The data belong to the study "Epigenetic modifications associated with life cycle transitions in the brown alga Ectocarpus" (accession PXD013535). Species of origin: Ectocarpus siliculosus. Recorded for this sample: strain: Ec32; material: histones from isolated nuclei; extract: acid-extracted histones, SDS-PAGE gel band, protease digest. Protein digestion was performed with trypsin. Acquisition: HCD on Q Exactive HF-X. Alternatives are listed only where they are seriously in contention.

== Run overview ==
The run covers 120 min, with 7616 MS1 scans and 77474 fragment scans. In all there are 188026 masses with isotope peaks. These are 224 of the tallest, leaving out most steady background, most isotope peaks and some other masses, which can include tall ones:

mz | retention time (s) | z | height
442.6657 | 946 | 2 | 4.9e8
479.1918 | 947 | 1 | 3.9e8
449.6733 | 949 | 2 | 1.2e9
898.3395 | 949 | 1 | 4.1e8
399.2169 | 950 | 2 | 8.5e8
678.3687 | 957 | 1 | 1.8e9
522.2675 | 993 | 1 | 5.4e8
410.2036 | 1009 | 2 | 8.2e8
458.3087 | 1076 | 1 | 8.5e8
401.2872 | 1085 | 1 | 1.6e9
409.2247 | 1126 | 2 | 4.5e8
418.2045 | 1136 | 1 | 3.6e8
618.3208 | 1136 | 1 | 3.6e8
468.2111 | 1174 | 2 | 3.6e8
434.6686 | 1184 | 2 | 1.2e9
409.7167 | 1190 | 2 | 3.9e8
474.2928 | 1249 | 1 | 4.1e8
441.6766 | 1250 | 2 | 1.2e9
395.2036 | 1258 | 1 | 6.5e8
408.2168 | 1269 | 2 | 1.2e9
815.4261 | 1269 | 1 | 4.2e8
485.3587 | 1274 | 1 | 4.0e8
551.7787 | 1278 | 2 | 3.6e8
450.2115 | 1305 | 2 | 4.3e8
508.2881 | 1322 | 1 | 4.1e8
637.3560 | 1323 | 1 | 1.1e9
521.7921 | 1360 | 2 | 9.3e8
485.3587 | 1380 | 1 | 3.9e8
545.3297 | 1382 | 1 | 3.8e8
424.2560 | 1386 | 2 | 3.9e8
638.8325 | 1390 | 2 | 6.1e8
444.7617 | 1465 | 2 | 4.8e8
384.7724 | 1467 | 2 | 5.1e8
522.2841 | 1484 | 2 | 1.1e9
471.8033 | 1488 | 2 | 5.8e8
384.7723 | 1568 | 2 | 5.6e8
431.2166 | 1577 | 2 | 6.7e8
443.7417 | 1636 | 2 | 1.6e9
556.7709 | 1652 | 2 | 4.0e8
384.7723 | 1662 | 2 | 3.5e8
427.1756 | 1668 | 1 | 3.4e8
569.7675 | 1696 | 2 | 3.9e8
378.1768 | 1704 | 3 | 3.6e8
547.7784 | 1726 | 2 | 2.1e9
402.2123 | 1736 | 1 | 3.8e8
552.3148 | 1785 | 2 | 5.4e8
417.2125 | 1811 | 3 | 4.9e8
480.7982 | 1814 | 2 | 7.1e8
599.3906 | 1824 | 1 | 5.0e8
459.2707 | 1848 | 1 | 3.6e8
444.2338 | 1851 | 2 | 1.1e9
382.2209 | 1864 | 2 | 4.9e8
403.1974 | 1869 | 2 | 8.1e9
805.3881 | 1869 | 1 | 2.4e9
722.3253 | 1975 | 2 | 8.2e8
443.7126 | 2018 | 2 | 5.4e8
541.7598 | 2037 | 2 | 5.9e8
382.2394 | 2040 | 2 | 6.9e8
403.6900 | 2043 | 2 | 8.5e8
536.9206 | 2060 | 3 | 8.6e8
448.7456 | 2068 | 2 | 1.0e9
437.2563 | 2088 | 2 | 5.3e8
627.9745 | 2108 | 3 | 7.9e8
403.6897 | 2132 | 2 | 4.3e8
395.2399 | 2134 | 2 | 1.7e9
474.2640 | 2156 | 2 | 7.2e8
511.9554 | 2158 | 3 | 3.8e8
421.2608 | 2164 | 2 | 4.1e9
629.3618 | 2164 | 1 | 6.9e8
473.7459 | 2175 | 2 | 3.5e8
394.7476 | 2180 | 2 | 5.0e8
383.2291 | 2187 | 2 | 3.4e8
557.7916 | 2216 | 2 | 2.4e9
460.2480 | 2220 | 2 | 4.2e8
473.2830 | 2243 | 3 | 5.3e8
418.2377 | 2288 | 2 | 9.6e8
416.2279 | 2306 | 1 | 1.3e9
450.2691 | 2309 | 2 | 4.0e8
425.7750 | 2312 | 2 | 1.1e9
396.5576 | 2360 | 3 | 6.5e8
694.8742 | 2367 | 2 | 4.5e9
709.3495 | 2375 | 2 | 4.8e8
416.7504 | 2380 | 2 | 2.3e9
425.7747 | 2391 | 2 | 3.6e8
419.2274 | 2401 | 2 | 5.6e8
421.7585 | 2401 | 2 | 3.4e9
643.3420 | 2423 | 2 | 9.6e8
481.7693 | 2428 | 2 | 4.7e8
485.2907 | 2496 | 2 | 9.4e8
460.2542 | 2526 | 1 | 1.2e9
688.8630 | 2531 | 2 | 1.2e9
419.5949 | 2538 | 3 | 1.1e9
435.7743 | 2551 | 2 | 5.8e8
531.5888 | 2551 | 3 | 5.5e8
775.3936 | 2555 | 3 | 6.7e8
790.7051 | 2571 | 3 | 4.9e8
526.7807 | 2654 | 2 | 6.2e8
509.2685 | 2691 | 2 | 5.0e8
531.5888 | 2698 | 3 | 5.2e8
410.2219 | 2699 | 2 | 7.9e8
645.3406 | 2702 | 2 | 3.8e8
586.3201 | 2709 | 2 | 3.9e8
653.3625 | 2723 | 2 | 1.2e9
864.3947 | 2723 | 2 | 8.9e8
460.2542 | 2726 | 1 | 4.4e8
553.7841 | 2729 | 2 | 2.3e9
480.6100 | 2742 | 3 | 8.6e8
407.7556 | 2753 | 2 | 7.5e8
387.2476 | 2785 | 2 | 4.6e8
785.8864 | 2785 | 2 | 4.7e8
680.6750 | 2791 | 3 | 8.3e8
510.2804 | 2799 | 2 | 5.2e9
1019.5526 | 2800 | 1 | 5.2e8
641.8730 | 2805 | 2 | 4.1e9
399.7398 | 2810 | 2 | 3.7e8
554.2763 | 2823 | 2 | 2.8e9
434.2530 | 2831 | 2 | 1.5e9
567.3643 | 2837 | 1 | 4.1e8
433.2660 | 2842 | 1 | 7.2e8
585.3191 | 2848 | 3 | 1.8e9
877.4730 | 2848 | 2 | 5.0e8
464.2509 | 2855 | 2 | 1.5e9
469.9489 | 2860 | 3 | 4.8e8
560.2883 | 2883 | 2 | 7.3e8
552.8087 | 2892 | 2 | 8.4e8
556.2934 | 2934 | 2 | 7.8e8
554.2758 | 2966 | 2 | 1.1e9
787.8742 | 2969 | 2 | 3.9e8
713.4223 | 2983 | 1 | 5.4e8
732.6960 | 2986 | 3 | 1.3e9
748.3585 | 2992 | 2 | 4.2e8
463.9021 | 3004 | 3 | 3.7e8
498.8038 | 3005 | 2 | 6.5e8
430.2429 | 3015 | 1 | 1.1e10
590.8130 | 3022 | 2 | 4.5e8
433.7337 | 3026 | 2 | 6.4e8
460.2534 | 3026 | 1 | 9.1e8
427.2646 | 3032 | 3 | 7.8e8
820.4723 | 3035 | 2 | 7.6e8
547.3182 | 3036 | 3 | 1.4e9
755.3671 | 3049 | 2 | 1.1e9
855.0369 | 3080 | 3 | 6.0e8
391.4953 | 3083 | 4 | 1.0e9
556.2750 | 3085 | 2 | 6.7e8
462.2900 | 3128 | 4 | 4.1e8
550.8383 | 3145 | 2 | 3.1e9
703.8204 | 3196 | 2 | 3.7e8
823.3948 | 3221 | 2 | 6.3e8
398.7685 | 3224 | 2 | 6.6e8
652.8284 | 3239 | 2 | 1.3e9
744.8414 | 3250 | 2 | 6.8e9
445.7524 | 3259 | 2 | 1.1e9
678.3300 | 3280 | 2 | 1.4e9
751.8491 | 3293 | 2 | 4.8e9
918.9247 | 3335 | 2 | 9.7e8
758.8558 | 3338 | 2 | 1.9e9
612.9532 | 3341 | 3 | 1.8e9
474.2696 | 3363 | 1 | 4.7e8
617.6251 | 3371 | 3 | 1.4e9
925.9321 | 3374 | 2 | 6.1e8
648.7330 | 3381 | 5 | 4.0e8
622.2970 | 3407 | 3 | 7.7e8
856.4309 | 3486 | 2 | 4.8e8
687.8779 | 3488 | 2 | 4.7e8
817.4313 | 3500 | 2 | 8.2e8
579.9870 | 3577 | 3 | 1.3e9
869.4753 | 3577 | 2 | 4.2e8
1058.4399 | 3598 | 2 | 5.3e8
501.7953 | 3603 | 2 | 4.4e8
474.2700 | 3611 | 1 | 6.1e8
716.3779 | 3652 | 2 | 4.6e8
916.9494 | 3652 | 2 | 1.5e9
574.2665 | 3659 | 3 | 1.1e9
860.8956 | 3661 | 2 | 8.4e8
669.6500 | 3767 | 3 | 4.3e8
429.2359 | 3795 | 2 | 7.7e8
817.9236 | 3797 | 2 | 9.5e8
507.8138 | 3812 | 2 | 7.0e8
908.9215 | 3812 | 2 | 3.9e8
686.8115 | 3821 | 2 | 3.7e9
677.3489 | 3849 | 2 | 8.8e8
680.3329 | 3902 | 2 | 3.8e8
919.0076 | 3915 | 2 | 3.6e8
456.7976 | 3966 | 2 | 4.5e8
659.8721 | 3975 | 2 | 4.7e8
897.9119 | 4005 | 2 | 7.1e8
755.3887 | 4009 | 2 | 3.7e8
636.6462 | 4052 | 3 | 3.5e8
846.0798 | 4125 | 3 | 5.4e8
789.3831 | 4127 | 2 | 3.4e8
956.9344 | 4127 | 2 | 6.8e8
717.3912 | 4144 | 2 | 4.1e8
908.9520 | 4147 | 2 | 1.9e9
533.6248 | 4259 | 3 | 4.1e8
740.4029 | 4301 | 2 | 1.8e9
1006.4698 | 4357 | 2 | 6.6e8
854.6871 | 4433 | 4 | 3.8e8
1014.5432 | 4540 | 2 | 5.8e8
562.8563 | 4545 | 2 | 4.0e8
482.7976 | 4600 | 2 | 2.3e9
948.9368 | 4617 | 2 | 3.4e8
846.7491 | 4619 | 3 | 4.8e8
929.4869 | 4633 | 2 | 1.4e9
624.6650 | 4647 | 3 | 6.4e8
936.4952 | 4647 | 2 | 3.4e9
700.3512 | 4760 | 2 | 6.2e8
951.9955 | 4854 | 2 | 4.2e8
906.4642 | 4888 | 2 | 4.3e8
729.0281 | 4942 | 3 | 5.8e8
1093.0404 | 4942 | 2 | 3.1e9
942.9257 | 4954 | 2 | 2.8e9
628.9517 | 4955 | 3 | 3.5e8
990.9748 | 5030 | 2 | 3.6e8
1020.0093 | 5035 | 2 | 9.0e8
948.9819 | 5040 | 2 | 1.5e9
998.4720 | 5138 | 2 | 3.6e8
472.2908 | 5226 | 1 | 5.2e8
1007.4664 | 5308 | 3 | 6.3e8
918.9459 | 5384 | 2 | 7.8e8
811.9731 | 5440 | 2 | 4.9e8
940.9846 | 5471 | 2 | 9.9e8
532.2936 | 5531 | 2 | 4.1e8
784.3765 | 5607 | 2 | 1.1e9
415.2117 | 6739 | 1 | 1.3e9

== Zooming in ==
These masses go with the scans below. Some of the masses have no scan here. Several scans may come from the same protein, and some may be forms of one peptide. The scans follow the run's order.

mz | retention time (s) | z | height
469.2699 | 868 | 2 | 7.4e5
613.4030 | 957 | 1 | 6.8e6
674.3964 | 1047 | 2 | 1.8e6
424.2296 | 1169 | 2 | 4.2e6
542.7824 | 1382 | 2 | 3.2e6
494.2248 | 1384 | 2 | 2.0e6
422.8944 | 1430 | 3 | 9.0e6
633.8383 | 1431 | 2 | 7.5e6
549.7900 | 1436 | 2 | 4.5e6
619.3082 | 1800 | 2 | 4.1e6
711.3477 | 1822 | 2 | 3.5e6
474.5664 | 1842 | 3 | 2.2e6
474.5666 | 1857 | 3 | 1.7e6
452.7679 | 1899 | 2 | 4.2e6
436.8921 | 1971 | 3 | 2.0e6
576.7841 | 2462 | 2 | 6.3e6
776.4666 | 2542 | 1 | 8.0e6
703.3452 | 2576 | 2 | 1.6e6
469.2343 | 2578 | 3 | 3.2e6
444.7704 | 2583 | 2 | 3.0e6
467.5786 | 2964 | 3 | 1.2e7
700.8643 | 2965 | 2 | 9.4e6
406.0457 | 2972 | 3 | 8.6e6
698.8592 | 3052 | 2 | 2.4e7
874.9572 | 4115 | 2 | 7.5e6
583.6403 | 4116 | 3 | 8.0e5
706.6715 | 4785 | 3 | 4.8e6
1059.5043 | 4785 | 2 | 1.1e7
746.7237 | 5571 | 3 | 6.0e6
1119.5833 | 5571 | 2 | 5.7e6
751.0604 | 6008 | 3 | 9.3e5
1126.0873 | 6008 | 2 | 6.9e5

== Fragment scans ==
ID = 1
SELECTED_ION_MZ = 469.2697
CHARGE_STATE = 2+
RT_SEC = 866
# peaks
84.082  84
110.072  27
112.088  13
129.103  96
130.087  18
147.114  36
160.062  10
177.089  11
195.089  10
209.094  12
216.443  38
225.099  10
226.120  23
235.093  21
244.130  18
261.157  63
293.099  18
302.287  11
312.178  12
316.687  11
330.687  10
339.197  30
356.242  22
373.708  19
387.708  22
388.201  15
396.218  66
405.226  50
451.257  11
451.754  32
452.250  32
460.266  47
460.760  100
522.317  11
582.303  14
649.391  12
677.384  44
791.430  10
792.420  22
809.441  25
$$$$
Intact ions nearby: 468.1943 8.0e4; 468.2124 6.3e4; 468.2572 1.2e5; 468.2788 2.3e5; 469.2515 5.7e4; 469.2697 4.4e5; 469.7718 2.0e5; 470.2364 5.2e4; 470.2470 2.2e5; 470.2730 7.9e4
Candidates, best first:
#1 KARPSHNK (60%)
Source protein: 60S ribosomal protein L36 (Esi_0200_0017, D7FQH6), if the peptide is right
Peak labels: immonium K-NH3 at 84.082 | immonium H at 110.072 | immonium R-NH3 at 112.088 | y1-H2O at 129.103 | y1-NH3 at 130.087 | y1 at 147.114 | internal SH at 225.099 | y2-NH3 at 244.130 | y2 at 261.157 | b6-NH3²⁺ at 330.687 | b6²⁺ at 339.197 | b3 at 356.242 | b7-NH3²⁺ at 387.708 | b7²⁺ at 396.218 | y7²⁺ at 405.226 | precursor-H2O²⁺ at 460.266 | precursor-NH3²⁺ at 460.760 | b5-H2O at 522.317 | y5 at 582.303 | a6 at 649.391 | b6 at 677.384 | b7 at 791.430 | y7-NH3 at 792.420 | y7 at 809.441

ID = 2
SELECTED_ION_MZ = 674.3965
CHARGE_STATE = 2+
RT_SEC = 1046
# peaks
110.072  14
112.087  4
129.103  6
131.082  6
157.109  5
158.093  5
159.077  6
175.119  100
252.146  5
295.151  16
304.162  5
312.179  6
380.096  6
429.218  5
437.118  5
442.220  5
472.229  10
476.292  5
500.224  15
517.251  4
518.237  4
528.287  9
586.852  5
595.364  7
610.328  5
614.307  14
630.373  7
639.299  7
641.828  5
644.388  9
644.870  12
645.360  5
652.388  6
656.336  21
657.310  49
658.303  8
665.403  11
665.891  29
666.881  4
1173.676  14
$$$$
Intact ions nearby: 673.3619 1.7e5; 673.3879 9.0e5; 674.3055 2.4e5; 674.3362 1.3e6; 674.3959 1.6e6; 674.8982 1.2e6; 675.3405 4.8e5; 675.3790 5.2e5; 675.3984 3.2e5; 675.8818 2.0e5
Candidates, best first: no reliable match

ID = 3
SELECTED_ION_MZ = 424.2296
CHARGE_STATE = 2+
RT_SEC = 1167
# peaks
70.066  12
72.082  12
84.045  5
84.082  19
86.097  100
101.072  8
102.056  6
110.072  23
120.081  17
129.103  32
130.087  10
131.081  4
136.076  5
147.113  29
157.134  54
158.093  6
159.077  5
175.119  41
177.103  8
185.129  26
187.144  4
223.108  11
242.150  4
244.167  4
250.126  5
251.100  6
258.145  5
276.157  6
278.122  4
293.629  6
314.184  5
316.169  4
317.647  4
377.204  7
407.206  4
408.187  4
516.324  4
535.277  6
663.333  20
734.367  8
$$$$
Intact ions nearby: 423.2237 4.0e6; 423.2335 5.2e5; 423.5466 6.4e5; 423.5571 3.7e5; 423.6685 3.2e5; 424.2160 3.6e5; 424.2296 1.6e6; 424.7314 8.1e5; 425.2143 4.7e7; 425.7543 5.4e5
Candidates, best first:
#1 LAGASATEK (99%)
Source protein: 60S ribosomal protein L36 (Esi_0200_0017, D7FQH6)
Peak labels: immonium E-H2O at 84.045 | immonium K-NH3 at 84.082 | immonium L/I at 86.097 | immonium E at 102.056 | y1-H2O at 129.103 | y1-NH3 at 130.087 | internal AS-CO at 131.081 | y1 at 147.113 | a2 at 157.134 | internal AS at 159.077 | b2 at 185.129 | b3 at 242.150 | y2-H2O at 258.145 | y2 at 276.157 | y3 at 377.204 | y5 at 535.277 | y7 at 663.333 | y8 at 734.367

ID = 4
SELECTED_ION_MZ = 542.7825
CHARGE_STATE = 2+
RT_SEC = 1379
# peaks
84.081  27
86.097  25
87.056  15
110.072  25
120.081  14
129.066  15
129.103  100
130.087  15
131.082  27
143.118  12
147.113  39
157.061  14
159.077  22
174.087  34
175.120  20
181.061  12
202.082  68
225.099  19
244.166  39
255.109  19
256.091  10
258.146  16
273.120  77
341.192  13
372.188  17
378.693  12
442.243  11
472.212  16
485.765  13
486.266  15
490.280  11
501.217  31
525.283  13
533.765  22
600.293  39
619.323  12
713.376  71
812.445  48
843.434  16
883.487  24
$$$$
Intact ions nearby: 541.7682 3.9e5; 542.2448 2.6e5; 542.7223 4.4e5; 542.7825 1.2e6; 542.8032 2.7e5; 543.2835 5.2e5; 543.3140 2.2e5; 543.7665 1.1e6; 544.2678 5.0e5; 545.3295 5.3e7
Candidates, best first:
#1 NSAVLVC(cam)GHK (99%)
Source protein: Oxidoreductase FAD/NAD(P)-binding domain-containing protein (Esi_0308_0003, D7FWK8)
Peak labels: immonium K-NH3 at 84.081 | immonium L/I at 86.097 | a1 at 87.056 | immonium H at 110.072 | y1-H2O at 129.103 | y1-NH3 at 130.087 | internal SA-CO at 131.082 | y1 at 147.113 | internal SA at 159.077 | a2 at 174.087 | b2 at 202.082 | b3-H2O at 255.109 | b3-NH3 at 256.091 | internal SAV at 258.146 | b3 at 273.120 | y3 at 341.192 | b4 at 372.188 | y8²⁺ at 442.243 | y9²⁺ at 485.765 | y9²⁺ isotope at 486.266 | y5 at 600.293 | y6 at 713.376 | y7 at 812.445 | y8 at 883.487

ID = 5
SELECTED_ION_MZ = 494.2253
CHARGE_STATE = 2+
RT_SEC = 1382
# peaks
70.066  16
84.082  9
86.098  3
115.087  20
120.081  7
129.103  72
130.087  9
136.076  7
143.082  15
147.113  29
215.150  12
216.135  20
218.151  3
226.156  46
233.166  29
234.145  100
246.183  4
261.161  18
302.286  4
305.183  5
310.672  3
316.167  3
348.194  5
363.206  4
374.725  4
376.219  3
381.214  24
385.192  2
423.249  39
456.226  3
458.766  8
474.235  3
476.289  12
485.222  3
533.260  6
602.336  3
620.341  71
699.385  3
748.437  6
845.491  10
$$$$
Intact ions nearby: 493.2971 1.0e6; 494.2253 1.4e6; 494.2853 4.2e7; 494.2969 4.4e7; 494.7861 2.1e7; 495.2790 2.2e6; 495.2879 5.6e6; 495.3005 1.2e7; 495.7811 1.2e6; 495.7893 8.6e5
Candidates, best first: unknown
Some peaks fit a peptide that may have been co-isolated: AAPKPFASAK (2+), giving b2 at 143.082 | y1 at 147.113 | y2 at 218.151 | y3 at 305.183 | y4 at 376.219 | y6 at 620.341 | y7 at 748.437 | y8 at 845.491

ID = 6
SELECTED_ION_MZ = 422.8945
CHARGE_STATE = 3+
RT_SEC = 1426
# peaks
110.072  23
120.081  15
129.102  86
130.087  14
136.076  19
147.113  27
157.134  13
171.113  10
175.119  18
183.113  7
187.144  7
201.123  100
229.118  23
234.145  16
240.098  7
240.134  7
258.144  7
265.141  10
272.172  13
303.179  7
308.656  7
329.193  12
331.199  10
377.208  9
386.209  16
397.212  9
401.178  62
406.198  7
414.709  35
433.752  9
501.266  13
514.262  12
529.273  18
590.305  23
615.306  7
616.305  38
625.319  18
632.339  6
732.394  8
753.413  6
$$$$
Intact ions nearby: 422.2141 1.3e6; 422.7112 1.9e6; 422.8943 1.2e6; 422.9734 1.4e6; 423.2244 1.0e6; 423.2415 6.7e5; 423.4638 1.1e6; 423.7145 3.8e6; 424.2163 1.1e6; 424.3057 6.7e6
Candidates, best first:
#1 REDIKEVYSK (99%)
Source protein: 60S ribosomal protein L36 (Esi_0200_0017, D7FQH6)
Peak labels: y1-H2O at 129.102 | y1-NH3 at 130.087 | immonium Y at 136.076 | y1 at 147.113 | y2 at 234.145 | y6²⁺ at 377.208 | y3 at 397.212 | b3 at 401.178 | y7²⁺ at 433.752 | b4 at 514.262 | y5 at 625.319 | y6 at 753.413

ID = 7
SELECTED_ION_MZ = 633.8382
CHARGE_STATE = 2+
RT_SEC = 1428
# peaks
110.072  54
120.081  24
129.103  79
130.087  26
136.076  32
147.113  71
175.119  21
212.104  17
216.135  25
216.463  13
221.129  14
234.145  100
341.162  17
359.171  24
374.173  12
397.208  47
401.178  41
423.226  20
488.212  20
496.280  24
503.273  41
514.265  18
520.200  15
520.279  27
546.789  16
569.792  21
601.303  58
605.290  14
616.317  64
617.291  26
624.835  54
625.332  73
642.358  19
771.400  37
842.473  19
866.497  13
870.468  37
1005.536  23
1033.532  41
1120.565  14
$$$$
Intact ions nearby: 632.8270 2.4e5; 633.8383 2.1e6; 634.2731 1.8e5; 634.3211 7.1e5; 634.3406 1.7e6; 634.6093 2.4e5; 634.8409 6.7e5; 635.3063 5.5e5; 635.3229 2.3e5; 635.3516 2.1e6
Same neutral mass as scan 6, in a different charge state and at about the same time. The peaks in common include that scan's b3, b4, y1, y2 and y3.
Candidates, best first:
#1 REDIKEVYSK (99%)
Source protein: 60S ribosomal protein L36 (Esi_0200_0017, D7FQH6)
Peak labels: y1-H2O at 129.103 | y1-NH3 at 130.087 | immonium Y at 136.076 | y1 at 147.113 | y2-H2O at 216.135 | y2 at 234.145 | y3 at 397.208 | b3 at 401.178 | y4 at 496.280 | b4 at 514.265 | internal KEVY at 520.279 | precursor-H2O²⁺ at 624.835 | precursor-H2O²⁺ isotope at 625.332 | b5 at 642.358 | b6 at 771.400 | a7 at 842.473 | y7 at 866.497 | b7 at 870.468 | a8 at 1005.536 | b8 at 1033.532 | b9 at 1120.565

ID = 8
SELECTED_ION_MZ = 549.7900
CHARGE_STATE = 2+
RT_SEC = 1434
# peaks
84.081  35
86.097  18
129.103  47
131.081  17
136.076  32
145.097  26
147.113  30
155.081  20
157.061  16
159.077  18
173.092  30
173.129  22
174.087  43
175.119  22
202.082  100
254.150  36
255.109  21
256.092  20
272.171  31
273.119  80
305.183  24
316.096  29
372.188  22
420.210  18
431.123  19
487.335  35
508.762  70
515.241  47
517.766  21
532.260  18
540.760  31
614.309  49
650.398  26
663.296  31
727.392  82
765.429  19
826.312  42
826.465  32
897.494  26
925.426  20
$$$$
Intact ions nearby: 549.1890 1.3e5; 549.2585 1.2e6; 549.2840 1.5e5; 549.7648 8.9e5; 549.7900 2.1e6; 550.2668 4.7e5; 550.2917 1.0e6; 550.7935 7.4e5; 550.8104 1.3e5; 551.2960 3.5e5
Against scan 4, this peptide measures about 14.01 Da heavier. Shared peaks include scan 4's b2, b3, b4 and y1. Shifted by that mass: that scan's y5 to 614.309, y6 to 727.392, y7 to 826.465, y8 to 897.494.
Candidates, best first:
#1 NSAVLVC(pam)GHK (70%)
Source protein: Oxidoreductase FAD/NAD(P)-binding domain-containing protein (Esi_0308_0003, D7FWK8), if the peptide is right
Peak labels: immonium K-NH3 at 84.081 | immonium L/I at 86.097 | y1-H2O at 129.103 | internal SA-CO at 131.081 | y1 at 147.113 | internal SA at 159.077 | a2 at 174.087 | b2 at 202.082 | b3-H2O at 255.109 | b3-NH3 at 256.092 | b3 at 273.119 | b4 at 372.188 | y4 at 515.241 | y5 at 614.309 | y6 at 727.392 | y7 at 826.465 | y8 at 897.494

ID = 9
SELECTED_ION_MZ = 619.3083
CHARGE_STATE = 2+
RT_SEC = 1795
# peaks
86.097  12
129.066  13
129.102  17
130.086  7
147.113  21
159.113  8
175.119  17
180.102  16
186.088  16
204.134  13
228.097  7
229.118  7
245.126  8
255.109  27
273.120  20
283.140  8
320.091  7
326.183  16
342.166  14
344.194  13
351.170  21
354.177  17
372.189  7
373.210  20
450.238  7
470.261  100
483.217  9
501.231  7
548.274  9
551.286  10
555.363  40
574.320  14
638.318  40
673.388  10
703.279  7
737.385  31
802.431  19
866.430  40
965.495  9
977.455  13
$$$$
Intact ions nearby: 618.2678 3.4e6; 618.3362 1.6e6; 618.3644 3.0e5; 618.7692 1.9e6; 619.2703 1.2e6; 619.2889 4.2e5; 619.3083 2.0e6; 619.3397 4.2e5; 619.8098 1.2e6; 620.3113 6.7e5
Candidates, best first:
#1 AGGSVEVSTVM(ox)GK (99%)
Source protein: Oxidoreductase FAD/NAD(P)-binding domain-containing protein (Esi_0308_0003, D7FWK8)
Peak labels: b2 at 129.066 | y1-H2O at 129.102 | y1-NH3 at 130.086 | y1 at 147.113 | b3 at 186.088 | y2 at 204.134 | internal VE at 229.118 | a4 at 245.126 | b4-H2O at 255.109 | b4 at 273.120 | a5 at 344.194 | y3 at 351.170 | b5-H2O at 354.177 | b5 at 372.189 | y4 at 450.238 | b6-H2O at 483.217 | b6 at 501.231 | y5 at 551.286 | y6-CH4SO at 574.320 | y6 at 638.318 | y7-CH4SO at 673.388 | y7 at 737.385 | y8-CH4SO at 802.431 | y8 at 866.430 | y9 at 965.495

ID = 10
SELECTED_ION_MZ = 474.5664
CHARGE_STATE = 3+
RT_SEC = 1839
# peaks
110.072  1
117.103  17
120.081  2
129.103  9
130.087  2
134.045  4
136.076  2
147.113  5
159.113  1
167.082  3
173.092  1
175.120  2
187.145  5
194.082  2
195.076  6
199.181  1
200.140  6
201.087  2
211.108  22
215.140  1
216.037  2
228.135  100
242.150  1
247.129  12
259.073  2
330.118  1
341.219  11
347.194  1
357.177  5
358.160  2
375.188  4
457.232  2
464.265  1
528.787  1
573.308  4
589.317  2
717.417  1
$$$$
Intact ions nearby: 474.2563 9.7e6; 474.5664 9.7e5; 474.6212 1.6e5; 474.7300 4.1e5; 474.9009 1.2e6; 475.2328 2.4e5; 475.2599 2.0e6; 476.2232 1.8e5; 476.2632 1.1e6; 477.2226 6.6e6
Candidates, best first:
#1 EM(ox)AEEVKEIAEK (90%)
Source protein: Oxidoreductase FAD/NAD(P)-binding domain-containing protein (Esi_0308_0003, D7FWK8)
Peak labels: y1-H2O at 129.103 | y1-NH3 at 130.087 | y1 at 147.113 | b2-H2O at 259.073 | y3 at 347.194 | y8-H2O²⁺ at 464.265 | y9-H2O²⁺ at 528.787 | y10²⁺ at 573.308 | y5 at 589.317 | y6 at 717.417

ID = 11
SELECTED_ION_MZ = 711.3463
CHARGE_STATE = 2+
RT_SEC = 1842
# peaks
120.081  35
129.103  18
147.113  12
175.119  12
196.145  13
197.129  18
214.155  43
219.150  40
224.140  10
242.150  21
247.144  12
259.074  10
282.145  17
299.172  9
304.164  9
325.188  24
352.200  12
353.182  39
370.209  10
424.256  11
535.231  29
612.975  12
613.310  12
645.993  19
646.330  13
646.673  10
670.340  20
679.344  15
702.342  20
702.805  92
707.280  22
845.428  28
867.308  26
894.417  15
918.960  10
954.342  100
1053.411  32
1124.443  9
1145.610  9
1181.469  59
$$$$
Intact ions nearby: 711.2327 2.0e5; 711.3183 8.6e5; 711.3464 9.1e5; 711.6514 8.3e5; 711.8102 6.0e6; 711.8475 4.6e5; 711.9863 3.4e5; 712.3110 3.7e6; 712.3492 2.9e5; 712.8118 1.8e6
Candidates, best first:
#1 EM(ox)AEEVKEIAEK (60%)
Source protein: Oxidoreductase FAD/NAD(P)-binding domain-containing protein (Esi_0308_0003, D7FWK8), if the peptide is right
Peak labels: y1-H2O at 129.103 | y1 at 147.113 | b2-H2O at 259.074 | precursor-CH4SO²⁺ at 679.344 | precursor-H2O²⁺ at 702.342 | y10 at 1145.610

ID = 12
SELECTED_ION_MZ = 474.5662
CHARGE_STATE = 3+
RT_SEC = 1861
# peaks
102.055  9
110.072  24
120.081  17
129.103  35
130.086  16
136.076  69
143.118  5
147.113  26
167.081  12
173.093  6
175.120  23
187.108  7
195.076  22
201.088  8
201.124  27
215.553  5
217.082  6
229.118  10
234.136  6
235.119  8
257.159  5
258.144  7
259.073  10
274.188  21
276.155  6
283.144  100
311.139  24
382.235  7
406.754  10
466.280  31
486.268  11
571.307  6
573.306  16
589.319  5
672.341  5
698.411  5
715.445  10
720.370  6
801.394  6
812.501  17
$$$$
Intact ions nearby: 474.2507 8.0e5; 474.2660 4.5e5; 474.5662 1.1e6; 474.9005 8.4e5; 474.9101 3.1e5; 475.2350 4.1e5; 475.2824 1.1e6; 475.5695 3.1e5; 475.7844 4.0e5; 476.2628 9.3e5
The same precursor as scan 10 and at about the same time. The peaks in common include that scan's y1, y5 and y10²⁺.
Candidates, best first:
#1 EM(ox)AEEVKEIAEK (90%)
Source protein: Oxidoreductase FAD/NAD(P)-binding domain-containing protein (Esi_0308_0003, D7FWK8)
Peak labels: a1 at 102.055 | y1-H2O at 129.103 | y1-NH3 at 130.086 | y1 at 147.113 | y2-H2O at 258.144 | b2-H2O at 259.073 | y2 at 276.155 | y5-H2O at 571.307 | y10²⁺ at 573.306 | y5 at 589.319

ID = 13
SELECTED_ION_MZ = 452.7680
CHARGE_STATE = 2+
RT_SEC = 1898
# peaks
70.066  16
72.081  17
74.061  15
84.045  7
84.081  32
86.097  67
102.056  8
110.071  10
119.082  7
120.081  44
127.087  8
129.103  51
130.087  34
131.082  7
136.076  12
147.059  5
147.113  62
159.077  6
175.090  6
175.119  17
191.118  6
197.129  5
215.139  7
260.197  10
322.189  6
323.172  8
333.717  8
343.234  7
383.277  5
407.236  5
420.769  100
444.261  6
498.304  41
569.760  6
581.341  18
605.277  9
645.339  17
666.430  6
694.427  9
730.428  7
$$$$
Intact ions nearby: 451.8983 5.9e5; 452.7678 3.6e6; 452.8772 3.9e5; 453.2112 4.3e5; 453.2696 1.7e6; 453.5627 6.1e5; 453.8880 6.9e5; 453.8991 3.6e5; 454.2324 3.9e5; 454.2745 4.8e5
Candidates, best first:
#1 RILDM(ox)IK (85%)
#2 RLLDM(ox)LK (10%)
Mass alone cannot separate the I and L versions.
Source protein: 60S ribosomal protein L36 (Esi_0200_0017, D7FQH6)
Peak labels for the first candidate: immonium K-NH3 at 84.081 | immonium L/I at 86.097 | y1-H2O at 129.103 | y1-NH3 at 130.087 | y1 at 147.113 | y2 at 260.197 | b5²⁺ at 323.172 | y3-CH4SO at 343.234 | b3 at 383.277 | y3 at 407.236 | precursor-CH4SO²⁺ at 420.769 | b4 at 498.304 | b5-CH4SO at 581.341 | b5 at 645.339 | b6-CH4SO at 694.427

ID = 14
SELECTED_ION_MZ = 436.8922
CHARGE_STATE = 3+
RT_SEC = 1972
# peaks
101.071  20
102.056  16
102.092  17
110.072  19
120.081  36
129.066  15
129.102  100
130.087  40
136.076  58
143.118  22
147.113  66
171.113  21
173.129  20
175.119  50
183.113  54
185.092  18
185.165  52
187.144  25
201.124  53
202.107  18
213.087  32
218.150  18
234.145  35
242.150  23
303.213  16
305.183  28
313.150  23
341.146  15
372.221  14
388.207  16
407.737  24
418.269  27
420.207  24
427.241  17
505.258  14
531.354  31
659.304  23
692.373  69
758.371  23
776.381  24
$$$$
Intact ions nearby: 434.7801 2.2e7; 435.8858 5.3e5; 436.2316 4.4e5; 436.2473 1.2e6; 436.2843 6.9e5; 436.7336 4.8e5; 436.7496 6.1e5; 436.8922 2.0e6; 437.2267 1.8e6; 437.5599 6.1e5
Candidates, best first:
#1 EVAGLM(ox)PYEKR (99%)
Source protein: 60S ribosomal protein L36 (Esi_0200_0017, D7FQH6)
Peak labels: a1 at 102.056 | immonium Y at 136.076 | y1 at 175.119 | a2 at 201.124 | internal AGL at 242.150 | y2 at 303.213 | y6-CH4SO²⁺ at 388.207 | y6²⁺ at 420.207 | y8²⁺ at 505.258 | y5 at 692.373

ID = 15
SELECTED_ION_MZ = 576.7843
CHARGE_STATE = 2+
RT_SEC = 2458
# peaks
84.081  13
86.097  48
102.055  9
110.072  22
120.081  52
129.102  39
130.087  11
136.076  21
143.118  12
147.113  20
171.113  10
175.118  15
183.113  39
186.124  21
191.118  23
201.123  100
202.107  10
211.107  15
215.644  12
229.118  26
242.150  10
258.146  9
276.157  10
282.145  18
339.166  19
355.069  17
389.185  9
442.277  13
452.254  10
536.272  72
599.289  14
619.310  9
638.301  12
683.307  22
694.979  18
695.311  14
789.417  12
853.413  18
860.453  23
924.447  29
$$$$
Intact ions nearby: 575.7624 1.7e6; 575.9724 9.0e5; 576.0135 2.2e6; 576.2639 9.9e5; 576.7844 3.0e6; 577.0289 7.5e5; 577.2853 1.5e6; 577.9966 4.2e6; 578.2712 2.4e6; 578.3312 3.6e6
Candidates, best first:
#1 EVAGLM(ox)PYEK (99%)
Source protein: 60S ribosomal protein L36 (Esi_0200_0017, D7FQH6)
Peak labels: immonium K-NH3 at 84.081 | immonium L/I at 86.097 | a1 at 102.055 | y1-H2O at 129.102 | y1-NH3 at 130.087 | immonium Y at 136.076 | internal VA-CO at 143.118 | y1 at 147.113 | internal VA at 171.113 | a2 at 201.123 | b2-H2O at 211.107 | b2 at 229.118 | internal AGL at 242.150 | y2-H2O at 258.146 | y2 at 276.157 | b3-H2O at 282.145 | b4-H2O at 339.166 | internal AGLM(ox) at 389.185 | b5-H2O at 452.254 | y4 at 536.272 | b6-H2O at 599.289 | y5-CH4SO at 619.310 | y5 at 683.307 | y7-CH4SO at 789.417 | y7 at 853.413 | y8-CH4SO at 860.453 | y8 at 924.447

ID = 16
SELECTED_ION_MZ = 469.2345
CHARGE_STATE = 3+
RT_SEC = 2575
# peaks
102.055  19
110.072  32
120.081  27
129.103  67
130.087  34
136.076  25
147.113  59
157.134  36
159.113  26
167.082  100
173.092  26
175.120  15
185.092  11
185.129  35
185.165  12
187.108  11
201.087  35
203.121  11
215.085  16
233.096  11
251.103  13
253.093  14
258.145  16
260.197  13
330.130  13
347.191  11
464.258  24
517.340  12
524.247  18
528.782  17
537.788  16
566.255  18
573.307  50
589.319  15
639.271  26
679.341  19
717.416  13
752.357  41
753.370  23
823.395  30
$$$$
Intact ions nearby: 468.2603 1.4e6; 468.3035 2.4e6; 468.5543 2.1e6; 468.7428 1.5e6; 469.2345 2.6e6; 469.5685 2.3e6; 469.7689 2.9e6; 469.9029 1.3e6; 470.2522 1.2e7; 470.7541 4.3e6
Against scan 12, this peptide measures about 16.00 Da lighter. Recurring here: scan 12's y1, y5 and y10²⁺.
Candidates, best first:
#1 EMAEEVKEIAEK (99%)
Source protein: Oxidoreductase FAD/NAD(P)-binding domain-containing protein (Esi_0308_0003, D7FWK8)
Peak labels: a1 at 102.055 | y1-H2O at 129.103 | y1-NH3 at 130.087 | y1 at 147.113 | a2 at 233.096 | y2-H2O at 258.145 | internal AEE at 330.130 | y3 at 347.191 | y8-H2O²⁺ at 464.258 | y9-H2O²⁺ at 528.782 | y9²⁺ at 537.788 | y10²⁺ at 573.307 | y5 at 589.319 | y6 at 717.416
Likely also present: IALDEYGR (2+), giving y1 at 175.120 | b2 at 185.129 | y4 at 524.247 | y5 at 639.271 | y6 at 752.357 | y7 at 823.395

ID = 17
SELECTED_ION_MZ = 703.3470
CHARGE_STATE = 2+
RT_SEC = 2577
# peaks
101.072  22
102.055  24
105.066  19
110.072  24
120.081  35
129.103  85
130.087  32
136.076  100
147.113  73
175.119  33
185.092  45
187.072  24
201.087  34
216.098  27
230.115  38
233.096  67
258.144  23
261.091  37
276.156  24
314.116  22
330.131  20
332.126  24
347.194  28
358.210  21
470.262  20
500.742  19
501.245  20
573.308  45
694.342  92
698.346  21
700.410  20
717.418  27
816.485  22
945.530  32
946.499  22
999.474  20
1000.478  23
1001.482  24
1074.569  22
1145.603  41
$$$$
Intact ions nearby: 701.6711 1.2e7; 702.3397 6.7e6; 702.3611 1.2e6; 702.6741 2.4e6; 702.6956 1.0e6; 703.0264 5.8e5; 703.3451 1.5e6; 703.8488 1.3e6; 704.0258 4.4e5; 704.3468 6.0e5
The same neutral mass as scan 16, in a different charge state and at about the same time. The peaks in common include scan 16's y1, y3, y6 and y10²⁺.
Candidates, best first:
#1 EMAEEVKEIAEK (98%)
Source protein: Oxidoreductase FAD/NAD(P)-binding domain-containing protein (Esi_0308_0003, D7FWK8)
Peak labels: a1 at 102.055 | y1-H2O at 129.103 | y1-NH3 at 130.087 | y1 at 147.113 | internal AE at 201.087 | a2 at 233.096 | y2-H2O at 258.144 | b2 at 261.091 | y2 at 276.156 | b3-H2O at 314.116 | internal AEE at 330.131 | b3 at 332.126 | y3 at 347.194 | y10²⁺ at 573.308 | precursor-H2O²⁺ at 694.342 | y6 at 717.418 | y7 at 816.485 | y8 at 945.530 | y9 at 1074.569 | y10 at 1145.603

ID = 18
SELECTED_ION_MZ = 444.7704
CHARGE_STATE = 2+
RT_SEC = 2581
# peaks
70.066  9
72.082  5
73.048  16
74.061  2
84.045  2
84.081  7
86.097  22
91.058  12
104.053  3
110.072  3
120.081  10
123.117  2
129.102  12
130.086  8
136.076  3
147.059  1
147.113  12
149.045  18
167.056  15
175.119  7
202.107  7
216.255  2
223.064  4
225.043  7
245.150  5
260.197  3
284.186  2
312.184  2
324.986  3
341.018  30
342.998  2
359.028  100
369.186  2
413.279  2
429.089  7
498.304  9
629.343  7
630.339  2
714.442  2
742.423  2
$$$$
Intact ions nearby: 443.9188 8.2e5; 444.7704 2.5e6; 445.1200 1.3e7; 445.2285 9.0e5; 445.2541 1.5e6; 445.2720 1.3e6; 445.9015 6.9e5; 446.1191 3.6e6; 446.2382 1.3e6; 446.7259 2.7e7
Against scan 13, the neutral mass is about 16.00 Da lighter. Shared peaks include scan 13's b4, y1 and y2. Moved by the same mass: that scan's b5 to 629.343.
Candidates, best first:
#1 RILDMIK (70%)
#2 RLLDMLK (10%)
Mass alone cannot separate the I and L versions.
Source protein: 60S ribosomal protein L36 (Esi_0200_0017, D7FQH6), if the peptide is right
Peak labels for the first candidate: immonium K-NH3 at 84.081 | immonium L/I at 86.097 | immonium M at 104.053 | y1-H2O at 129.102 | y1-NH3 at 130.086 | y1 at 147.113 | y2 at 260.197 | b4 at 498.304 | b5 at 629.343 | b6 at 742.423

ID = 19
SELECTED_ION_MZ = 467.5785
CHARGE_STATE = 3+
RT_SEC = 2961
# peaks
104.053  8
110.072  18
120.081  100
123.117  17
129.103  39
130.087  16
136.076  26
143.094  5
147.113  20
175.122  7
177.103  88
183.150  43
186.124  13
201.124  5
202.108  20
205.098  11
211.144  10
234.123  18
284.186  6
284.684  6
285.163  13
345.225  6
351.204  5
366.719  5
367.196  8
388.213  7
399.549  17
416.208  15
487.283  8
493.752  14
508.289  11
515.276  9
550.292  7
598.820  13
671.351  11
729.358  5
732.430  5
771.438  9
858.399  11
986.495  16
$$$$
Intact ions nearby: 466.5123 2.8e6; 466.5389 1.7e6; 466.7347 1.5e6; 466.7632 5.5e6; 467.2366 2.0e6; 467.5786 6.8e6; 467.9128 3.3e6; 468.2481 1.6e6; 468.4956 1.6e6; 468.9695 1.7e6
Candidates, best first:
#1 GFPIKENFTGYK (99%)
Source protein: Oxidoreductase FAD/NAD(P)-binding domain-containing protein (Esi_0308_0003, D7FWK8)
Peak labels: immonium F at 120.081 | y1-H2O at 129.103 | y1-NH3 at 130.087 | immonium Y at 136.076 | y1 at 147.113 | a2 at 177.103 | internal PI-CO at 183.150 | b2 at 205.098 | internal PI at 211.144 | y3 at 367.196 | y10³⁺ at 399.549 | y8²⁺ at 493.752 | y9²⁺ at 550.292 | y10²⁺ at 598.820 | y6 at 729.358 | y7 at 858.399 | y8 at 986.495

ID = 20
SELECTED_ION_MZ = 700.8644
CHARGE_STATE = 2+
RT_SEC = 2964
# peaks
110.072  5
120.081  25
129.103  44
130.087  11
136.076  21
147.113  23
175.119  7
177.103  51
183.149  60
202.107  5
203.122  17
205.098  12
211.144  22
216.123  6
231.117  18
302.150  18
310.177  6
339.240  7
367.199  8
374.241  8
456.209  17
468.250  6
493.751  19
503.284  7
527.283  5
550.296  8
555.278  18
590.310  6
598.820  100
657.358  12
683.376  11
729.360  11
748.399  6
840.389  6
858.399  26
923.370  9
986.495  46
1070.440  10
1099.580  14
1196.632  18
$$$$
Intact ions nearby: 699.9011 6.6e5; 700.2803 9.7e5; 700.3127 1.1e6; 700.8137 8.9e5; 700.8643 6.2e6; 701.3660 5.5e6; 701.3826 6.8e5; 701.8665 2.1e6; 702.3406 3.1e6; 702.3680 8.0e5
The same neutral mass as scan 19, at another charge and at about the same time. The peaks in common include that scan's y1, y3, y6, y7, y8, y8²⁺, y9²⁺ and y10²⁺.
Candidates, best first:
#1 GFPIKENFTGYK (99%)
Source protein: Oxidoreductase FAD/NAD(P)-binding domain-containing protein (Esi_0308_0003, D7FWK8)
Peak labels: immonium F at 120.081 | y1-H2O at 129.103 | y1-NH3 at 130.087 | immonium Y at 136.076 | y1 at 147.113 | a2 at 177.103 | internal PI-CO at 183.149 | b2 at 205.098 | internal PI at 211.144 | b3 at 302.150 | y2 at 310.177 | internal PIK at 339.240 | y3 at 367.199 | y4 at 468.250 | y8²⁺ at 493.751 | y9²⁺ at 550.296 | y10-NH3²⁺ at 590.310 | y10²⁺ at 598.820 | y6 at 729.360 | y7-H2O at 840.389 | y7 at 858.399 | y8 at 986.495 | y9 at 1099.580 | y10 at 1196.632

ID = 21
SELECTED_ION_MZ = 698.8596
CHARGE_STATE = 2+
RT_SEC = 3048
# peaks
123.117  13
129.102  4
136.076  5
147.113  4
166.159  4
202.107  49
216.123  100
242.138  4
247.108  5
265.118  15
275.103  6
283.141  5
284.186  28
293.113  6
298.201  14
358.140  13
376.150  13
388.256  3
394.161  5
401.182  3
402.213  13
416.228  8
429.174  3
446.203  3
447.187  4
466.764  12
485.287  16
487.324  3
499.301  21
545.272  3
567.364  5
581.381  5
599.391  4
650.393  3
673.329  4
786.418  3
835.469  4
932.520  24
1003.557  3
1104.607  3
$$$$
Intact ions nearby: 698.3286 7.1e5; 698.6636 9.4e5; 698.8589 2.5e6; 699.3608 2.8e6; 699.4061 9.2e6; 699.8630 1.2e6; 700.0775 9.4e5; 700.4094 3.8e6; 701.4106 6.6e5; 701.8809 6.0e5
Candidates, best first:
#1 EYTAPGQYVQIK (99%)
Source protein: Oxidoreductase FAD/NAD(P)-binding domain-containing protein (Esi_0308_0003, D7FWK8)
Peak labels: y1-H2O at 129.102 | immonium Y at 136.076 | y1 at 147.113 | a2 at 265.118 | b2-H2O at 275.103 | internal PGQ at 283.141 | b2 at 293.113 | b3-H2O at 376.150 | y3 at 388.256 | b3 at 394.161 | internal PGQY at 446.203 | b4-H2O at 447.187 | y8²⁺ at 466.764 | y4 at 487.324 | internal PGQYV at 545.272 | y5 at 650.393 | internal PGQYVQ at 673.329 | y7 at 835.469 | y8 at 932.520 | y9 at 1003.557 | y10 at 1104.607

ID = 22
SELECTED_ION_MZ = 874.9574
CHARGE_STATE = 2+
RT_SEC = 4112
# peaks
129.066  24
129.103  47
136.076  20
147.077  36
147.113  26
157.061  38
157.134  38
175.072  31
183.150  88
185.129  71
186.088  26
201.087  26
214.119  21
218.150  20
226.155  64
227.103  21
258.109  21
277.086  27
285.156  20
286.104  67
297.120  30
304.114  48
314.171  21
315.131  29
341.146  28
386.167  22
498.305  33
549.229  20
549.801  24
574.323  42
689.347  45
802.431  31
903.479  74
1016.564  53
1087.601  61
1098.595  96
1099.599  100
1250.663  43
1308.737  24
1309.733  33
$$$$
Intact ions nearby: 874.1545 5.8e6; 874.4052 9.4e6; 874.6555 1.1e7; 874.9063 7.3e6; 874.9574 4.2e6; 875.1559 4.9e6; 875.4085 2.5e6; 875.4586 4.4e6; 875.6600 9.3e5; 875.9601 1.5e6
Candidates, best first:
#1 IAEGQYALTIDAGDIAK (99%)
Source protein: Oxidoreductase FAD/NAD(P)-binding domain-containing protein (Esi_0308_0003, D7FWK8)
Peak labels: y1-H2O at 129.103 | immonium Y at 136.076 | y1 at 147.113 | a2 at 157.134 | b2 at 185.129 | y2 at 218.150 | internal AEG at 258.109 | internal EGQ-H2O at 297.120 | b3 at 314.171 | internal EGQ at 315.131 | internal AEGQ at 386.167 | y6 at 574.323 | y7 at 689.347 | y8 at 802.431 | y9 at 903.479 | y10 at 1016.564 | y11 at 1087.601 | y12 at 1250.663
Likely also present: SSEMNVAFPKPDSDEQM(ox)EM(ox)PIPEQFVHTIK (4+), giving b2 at 175.072 | b3 at 304.114 | y4 at 498.305 | y9 at 1098.595 | y11 at 1308.737

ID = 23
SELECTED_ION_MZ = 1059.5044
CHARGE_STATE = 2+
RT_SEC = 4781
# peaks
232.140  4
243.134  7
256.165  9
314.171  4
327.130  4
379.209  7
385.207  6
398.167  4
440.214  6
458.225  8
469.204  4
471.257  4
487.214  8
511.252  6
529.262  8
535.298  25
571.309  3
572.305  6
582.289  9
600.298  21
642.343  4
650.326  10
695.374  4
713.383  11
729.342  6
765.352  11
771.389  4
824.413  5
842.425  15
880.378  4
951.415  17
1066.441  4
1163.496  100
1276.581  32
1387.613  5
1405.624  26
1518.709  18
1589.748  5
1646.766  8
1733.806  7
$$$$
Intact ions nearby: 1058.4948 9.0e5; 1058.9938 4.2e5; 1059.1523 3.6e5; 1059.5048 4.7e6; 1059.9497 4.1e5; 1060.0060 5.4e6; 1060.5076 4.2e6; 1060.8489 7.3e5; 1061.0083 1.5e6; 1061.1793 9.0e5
Candidates, best first:
#1 AAIESGALELPDADDDGVFGR (99%)
Source protein: Oxidoreductase FAD/NAD(P)-binding domain-containing protein (Esi_0308_0003, D7FWK8)
Peak labels: y2 at 232.140 | internal IE at 243.134 | b3 at 256.165 | internal AIE at 314.171 | y3 at 379.209 | b4 at 385.207 | b6-H2O at 511.252 | b6 at 529.262 | y5 at 535.298 | a7 at 572.305 | b7-H2O at 582.289 | b7 at 600.298 | y6 at 650.326 | b8-H2O at 695.374 | b8 at 713.383 | y7 at 765.352 | b9-H2O at 824.413 | b9 at 842.425 | y8 at 880.378 | y9 at 951.415 | y10 at 1066.441 | y11 at 1163.496 | y12 at 1276.581 | y13-H2O at 1387.613 | y13 at 1405.624 | y14 at 1518.709 | y15 at 1589.748 | y16 at 1646.766 | y17 at 1733.806

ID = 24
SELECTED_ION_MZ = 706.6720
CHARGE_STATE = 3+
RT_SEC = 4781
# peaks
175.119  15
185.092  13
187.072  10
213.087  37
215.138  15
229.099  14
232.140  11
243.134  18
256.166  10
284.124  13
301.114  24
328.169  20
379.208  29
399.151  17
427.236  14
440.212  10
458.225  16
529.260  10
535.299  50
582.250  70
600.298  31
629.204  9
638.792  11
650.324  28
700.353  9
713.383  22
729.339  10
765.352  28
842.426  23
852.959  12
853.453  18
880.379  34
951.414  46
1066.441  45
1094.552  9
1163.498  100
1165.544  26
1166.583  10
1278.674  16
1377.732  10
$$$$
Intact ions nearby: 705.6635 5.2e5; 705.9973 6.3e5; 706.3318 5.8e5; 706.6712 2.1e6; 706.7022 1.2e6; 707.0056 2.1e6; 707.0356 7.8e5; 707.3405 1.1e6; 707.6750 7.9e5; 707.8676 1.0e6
The same neutral mass as scan 23, at another charge and at about the same time. Recurring here: scan 23's y3, y5, y6, y7, y8, y9, y10 and y11.
Candidates, best first:
#1 AAIESGALELPDADDDGVFGR (99%)
Source protein: Oxidoreductase FAD/NAD(P)-binding domain-containing protein (Esi_0308_0003, D7FWK8)
Peak labels: y1 at 175.119 | internal PD-CO at 185.092 | internal DA at 187.072 | internal PD at 213.087 | internal IE-CO at 215.138 | y2 at 232.140 | internal IE at 243.134 | b3 at 256.166 | internal PDA at 284.124 | y3 at 379.208 | internal PDAD at 399.151 | b6 at 529.260 | y5 at 535.299 | y11²⁺ at 582.250 | b7 at 600.298 | internal PDADDD at 629.204 | y12²⁺ at 638.792 | y6 at 650.324 | b8 at 713.383 | y7 at 765.352 | b9 at 842.426 | y8 at 880.379 | y9 at 951.414 | y10 at 1066.441 | y11 at 1163.498

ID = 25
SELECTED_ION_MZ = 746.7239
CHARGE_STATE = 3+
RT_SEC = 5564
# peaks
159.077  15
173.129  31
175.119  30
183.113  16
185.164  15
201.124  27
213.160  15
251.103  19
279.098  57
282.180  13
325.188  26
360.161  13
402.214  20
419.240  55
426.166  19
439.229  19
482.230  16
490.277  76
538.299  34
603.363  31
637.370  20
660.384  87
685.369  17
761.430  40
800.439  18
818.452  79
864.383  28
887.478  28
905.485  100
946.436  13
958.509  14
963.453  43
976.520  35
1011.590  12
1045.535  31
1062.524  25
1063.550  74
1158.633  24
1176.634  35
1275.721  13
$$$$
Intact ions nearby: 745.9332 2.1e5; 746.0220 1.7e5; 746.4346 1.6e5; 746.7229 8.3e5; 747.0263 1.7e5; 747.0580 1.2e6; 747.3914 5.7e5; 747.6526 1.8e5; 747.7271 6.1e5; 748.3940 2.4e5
Candidates, best first:
#1 YDFPVQNVVLSASGTGIAPFR (99%)
Source protein: Oxidoreductase FAD/NAD(P)-binding domain-containing protein (Esi_0308_0003, D7FWK8)
Peak labels: internal SA at 159.077 | internal LS-CO at 173.129 | y1 at 175.119 | internal LS-H2O at 183.113 | internal VL-CO at 185.164 | internal LS at 201.124 | internal VL at 213.160 | a2 at 251.103 | b2 at 279.098 | internal IAP at 282.180 | internal PVQ at 325.188 | y3-NH3 at 402.214 | y3 at 419.240 | b3 at 426.166 | internal PVQN at 439.229 | y4 at 490.277 | internal PVQNV at 538.299 | y5 at 603.363 | internal PVQNVV at 637.370 | y6 at 660.384 | y7 at 761.430 | y8-H2O at 800.439 | y8 at 818.452 | b7 at 864.383 | y9-H2O at 887.478 | y9 at 905.485 | b8-NH3 at 946.436 | y10-H2O at 958.509 | b8 at 963.453 | y10 at 976.520 | y11-H2O at 1045.535 | b9 at 1062.524 | y11 at 1063.550 | y12-H2O at 1158.633 | y12 at 1176.634

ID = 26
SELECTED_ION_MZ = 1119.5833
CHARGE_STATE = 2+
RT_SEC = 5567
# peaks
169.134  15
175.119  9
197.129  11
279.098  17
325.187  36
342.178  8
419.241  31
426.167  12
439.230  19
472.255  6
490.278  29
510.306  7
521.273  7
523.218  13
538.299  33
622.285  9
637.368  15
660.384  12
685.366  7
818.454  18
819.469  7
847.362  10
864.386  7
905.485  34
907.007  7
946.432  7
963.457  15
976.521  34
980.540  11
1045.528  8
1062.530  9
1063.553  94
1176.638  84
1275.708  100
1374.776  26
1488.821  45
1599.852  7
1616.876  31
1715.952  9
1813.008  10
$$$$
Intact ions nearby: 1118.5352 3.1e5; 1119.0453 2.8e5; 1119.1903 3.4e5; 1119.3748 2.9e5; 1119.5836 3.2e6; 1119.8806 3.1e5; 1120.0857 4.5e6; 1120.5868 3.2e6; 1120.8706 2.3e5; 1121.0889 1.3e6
The same neutral mass as scan 25, in a different charge state and at about the same time. The peaks in common include scan 25's y3, y4, y6, y8, y9, y10, y11 and y12.
Candidates, best first:
#1 YDFPVQNVVLSASGTGIAPFR (99%)
Source protein: Oxidoreductase FAD/NAD(P)-binding domain-containing protein (Esi_0308_0003, D7FWK8)
Peak labels: internal PV-CO at 169.134 | y1 at 175.119 | internal PV at 197.129 | b2 at 279.098 | internal PVQ at 325.187 | internal VQN at 342.178 | y3 at 419.241 | b3 at 426.167 | internal PVQN at 439.230 | internal FPVQ at 472.255 | y4 at 490.278 | b4 at 523.218 | internal PVQNV at 538.299 | b5 at 622.285 | internal PVQNVV at 637.368 | y6 at 660.384 | y8 at 818.454 | b7-NH3 at 847.362 | b7 at 864.386 | y9 at 905.485 | y18²⁺ at 907.007 | b8-NH3 at 946.432 | b8 at 963.457 | y10 at 976.521 | y19²⁺ at 980.540 | b9 at 1062.530 | y11 at 1063.553 | y12 at 1176.638 | y13 at 1275.708 | y14 at 1374.776 | y15 at 1488.821 | y16-NH3 at 1599.852 | y16 at 1616.876 | y17 at 1715.952 | y18 at 1813.008

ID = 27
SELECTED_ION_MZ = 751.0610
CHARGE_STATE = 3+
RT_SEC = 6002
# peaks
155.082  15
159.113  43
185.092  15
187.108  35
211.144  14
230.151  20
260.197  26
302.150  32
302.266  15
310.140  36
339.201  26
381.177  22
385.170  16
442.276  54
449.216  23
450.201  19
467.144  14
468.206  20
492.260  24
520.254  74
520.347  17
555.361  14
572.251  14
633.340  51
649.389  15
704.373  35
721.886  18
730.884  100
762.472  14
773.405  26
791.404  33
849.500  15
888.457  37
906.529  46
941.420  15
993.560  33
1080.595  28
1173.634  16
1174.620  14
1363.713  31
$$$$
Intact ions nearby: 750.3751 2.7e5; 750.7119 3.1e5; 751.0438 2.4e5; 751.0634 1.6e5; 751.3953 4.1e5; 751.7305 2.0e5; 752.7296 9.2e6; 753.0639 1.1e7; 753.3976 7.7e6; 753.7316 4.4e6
Candidates, best first:
#1 PGFFAIASPPDASSGSLEFLIK (99%)
Source protein: Oxidoreductase FAD/NAD(P)-binding domain-containing protein (Esi_0308_0003, D7FWK8)
Peak labels: b2 at 155.082 | internal SP at 185.092 | y2 at 260.197 | b3 at 302.150 | internal PPD at 310.140 | internal PPDA at 381.177 | b4 at 449.216 | internal PPDAS at 468.206 | a5 at 492.260 | b5 at 520.254 | y4 at 520.347 | b6 at 633.340 | y5 at 649.389 | b7 at 704.373 | y14-H2O²⁺ at 721.886 | y14²⁺ at 730.884 | y6 at 762.472 | b8-H2O at 773.405 | b8 at 791.404 | y7 at 849.500 | b9 at 888.457 | y8 at 906.529 | y9 at 993.560 | y10 at 1080.595 | y13 at 1363.713

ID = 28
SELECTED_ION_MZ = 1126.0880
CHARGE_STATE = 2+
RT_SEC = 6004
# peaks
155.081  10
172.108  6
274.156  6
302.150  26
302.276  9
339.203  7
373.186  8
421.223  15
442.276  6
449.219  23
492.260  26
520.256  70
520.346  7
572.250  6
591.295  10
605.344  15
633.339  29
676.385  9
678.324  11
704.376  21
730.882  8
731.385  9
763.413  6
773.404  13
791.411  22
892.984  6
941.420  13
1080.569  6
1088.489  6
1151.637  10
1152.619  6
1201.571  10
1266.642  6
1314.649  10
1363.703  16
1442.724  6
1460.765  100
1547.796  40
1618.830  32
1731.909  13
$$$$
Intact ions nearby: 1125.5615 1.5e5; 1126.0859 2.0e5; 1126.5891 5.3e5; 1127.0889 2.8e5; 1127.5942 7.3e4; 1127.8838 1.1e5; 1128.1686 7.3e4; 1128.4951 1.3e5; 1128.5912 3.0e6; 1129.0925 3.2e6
Same neutral mass as scan 27, at another charge and at about the same time. Recurring here: scan 27's b4, b5, b6, b7, b8, y4, y13 and y14²⁺.
Candidates, best first:
#1 PGFFAIASPPDASSGSLEFLIK (99%)
Source protein: Oxidoreductase FAD/NAD(P)-binding domain-containing protein (Esi_0308_0003, D7FWK8)
Peak labels: b2 at 155.081 | a3 at 274.156 | b3 at 302.150 | a4 at 421.223 | b4 at 449.219 | a5 at 492.260 | b5 at 520.256 | y4 at 520.346 | a6 at 605.344 | b6 at 633.339 | a7 at 676.385 | b7 at 704.376 | y14²⁺ at 730.882 | y14²⁺ isotope at 731.385 | a8 at 763.413 | b8-H2O at 773.404 | b8 at 791.411 | y18-H2O²⁺ at 892.984 | y11 at 1151.637 | y12 at 1266.642 | y13 at 1363.703 | y14 at 1460.765 | y15 at 1547.796 | y16 at 1618.830 | y17 at 1731.909

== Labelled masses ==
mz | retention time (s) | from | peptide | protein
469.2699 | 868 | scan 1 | KARPSHNK (uncertain) | 60S ribosomal protein L36 (D7FQH6), if the peptide is right
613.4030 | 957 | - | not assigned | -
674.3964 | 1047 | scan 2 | not assigned | -
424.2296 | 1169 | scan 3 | LAGASATEK | 60S ribosomal protein L36 (D7FQH6)
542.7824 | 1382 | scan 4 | NSAVLVC(cam)GHK | Oxidoreductase FAD/NAD(P)-binding domain-containing protein (D7FWK8)
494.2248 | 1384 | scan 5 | not assigned | -
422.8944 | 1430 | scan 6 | REDIKEVYSK | 60S ribosomal protein L36 (D7FQH6)
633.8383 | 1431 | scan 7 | REDIKEVYSK | 60S ribosomal protein L36 (D7FQH6)
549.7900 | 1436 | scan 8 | NSAVLVC(pam)GHK (uncertain) | Oxidoreductase FAD/NAD(P)-binding domain-containing protein (D7FWK8), if the peptide is right
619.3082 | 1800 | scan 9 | AGGSVEVSTVM(ox)GK | Oxidoreductase FAD/NAD(P)-binding domain-containing protein (D7FWK8)
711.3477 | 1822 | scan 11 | EM(ox)AEEVKEIAEK (uncertain) | Oxidoreductase FAD/NAD(P)-binding domain-containing protein (D7FWK8), if the peptide is right
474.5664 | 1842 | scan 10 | EM(ox)AEEVKEIAEK | Oxidoreductase FAD/NAD(P)-binding domain-containing protein (D7FWK8)
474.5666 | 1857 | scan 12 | EM(ox)AEEVKEIAEK | Oxidoreductase FAD/NAD(P)-binding domain-containing protein (D7FWK8)
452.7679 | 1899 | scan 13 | RILDM(ox)IK | 60S ribosomal protein L36 (D7FQH6)
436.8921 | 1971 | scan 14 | EVAGLM(ox)PYEKR | 60S ribosomal protein L36 (D7FQH6)
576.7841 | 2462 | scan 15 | EVAGLM(ox)PYEK | 60S ribosomal protein L36 (D7FQH6)
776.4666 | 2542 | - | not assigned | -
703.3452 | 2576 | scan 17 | EMAEEVKEIAEK | Oxidoreductase FAD/NAD(P)-binding domain-containing protein (D7FWK8)
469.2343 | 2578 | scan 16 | EMAEEVKEIAEK | Oxidoreductase FAD/NAD(P)-binding domain-containing protein (D7FWK8)
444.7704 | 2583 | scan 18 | RILDMIK (uncertain) | 60S ribosomal protein L36 (D7FQH6), if the peptide is right
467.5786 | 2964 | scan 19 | GFPIKENFTGYK | Oxidoreductase FAD/NAD(P)-binding domain-containing protein (D7FWK8)
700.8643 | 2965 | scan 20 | GFPIKENFTGYK | Oxidoreductase FAD/NAD(P)-binding domain-containing protein (D7FWK8)
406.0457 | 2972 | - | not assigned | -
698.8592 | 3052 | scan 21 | EYTAPGQYVQIK | Oxidoreductase FAD/NAD(P)-binding domain-containing protein (D7FWK8)
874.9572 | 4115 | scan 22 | IAEGQYALTIDAGDIAK | Oxidoreductase FAD/NAD(P)-binding domain-containing protein (D7FWK8)
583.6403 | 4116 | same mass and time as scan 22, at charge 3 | IAEGQYALTIDAGDIAK | Oxidoreductase FAD/NAD(P)-binding domain-containing protein (D7FWK8)
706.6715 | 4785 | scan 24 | AAIESGALELPDADDDGVFGR | Oxidoreductase FAD/NAD(P)-binding domain-containing protein (D7FWK8)
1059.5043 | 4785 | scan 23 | AAIESGALELPDADDDGVFGR | Oxidoreductase FAD/NAD(P)-binding domain-containing protein (D7FWK8)
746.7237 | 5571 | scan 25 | YDFPVQNVVLSASGTGIAPFR | Oxidoreductase FAD/NAD(P)-binding domain-containing protein (D7FWK8)
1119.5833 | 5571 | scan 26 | YDFPVQNVVLSASGTGIAPFR | Oxidoreductase FAD/NAD(P)-binding domain-containing protein (D7FWK8)
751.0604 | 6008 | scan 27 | PGFFAIASPPDASSGSLEFLIK | Oxidoreductase FAD/NAD(P)-binding domain-containing protein (D7FWK8)
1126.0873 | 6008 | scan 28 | PGFFAIASPPDASSGSLEFLIK | Oxidoreductase FAD/NAD(P)-binding domain-containing protein (D7FWK8)

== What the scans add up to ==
- Scans 3, 6, 7, 13, 14 and 15: 5 peptides of 60S ribosomal protein L36 (Esi_0200_0017, D7FQH6). These scans cover residues 8-16, 43-59 and 87-96 of its 104 residues. Scans 1 and 18 may belong here too.
- Scans 4, 9, 10, 12, 16, 17, 19, 20, 21, 22, 23, 24, 25, 26, 27 and 28: 9 peptides of Oxidoreductase FAD/NAD(P)-binding domain-containing protein (Esi_0308_0003, D7FWK8). These scans cover residues 86-114, 121-142, 155-221 and 283-304 of its 316 residues. Scans 8 and 11 may belong here too.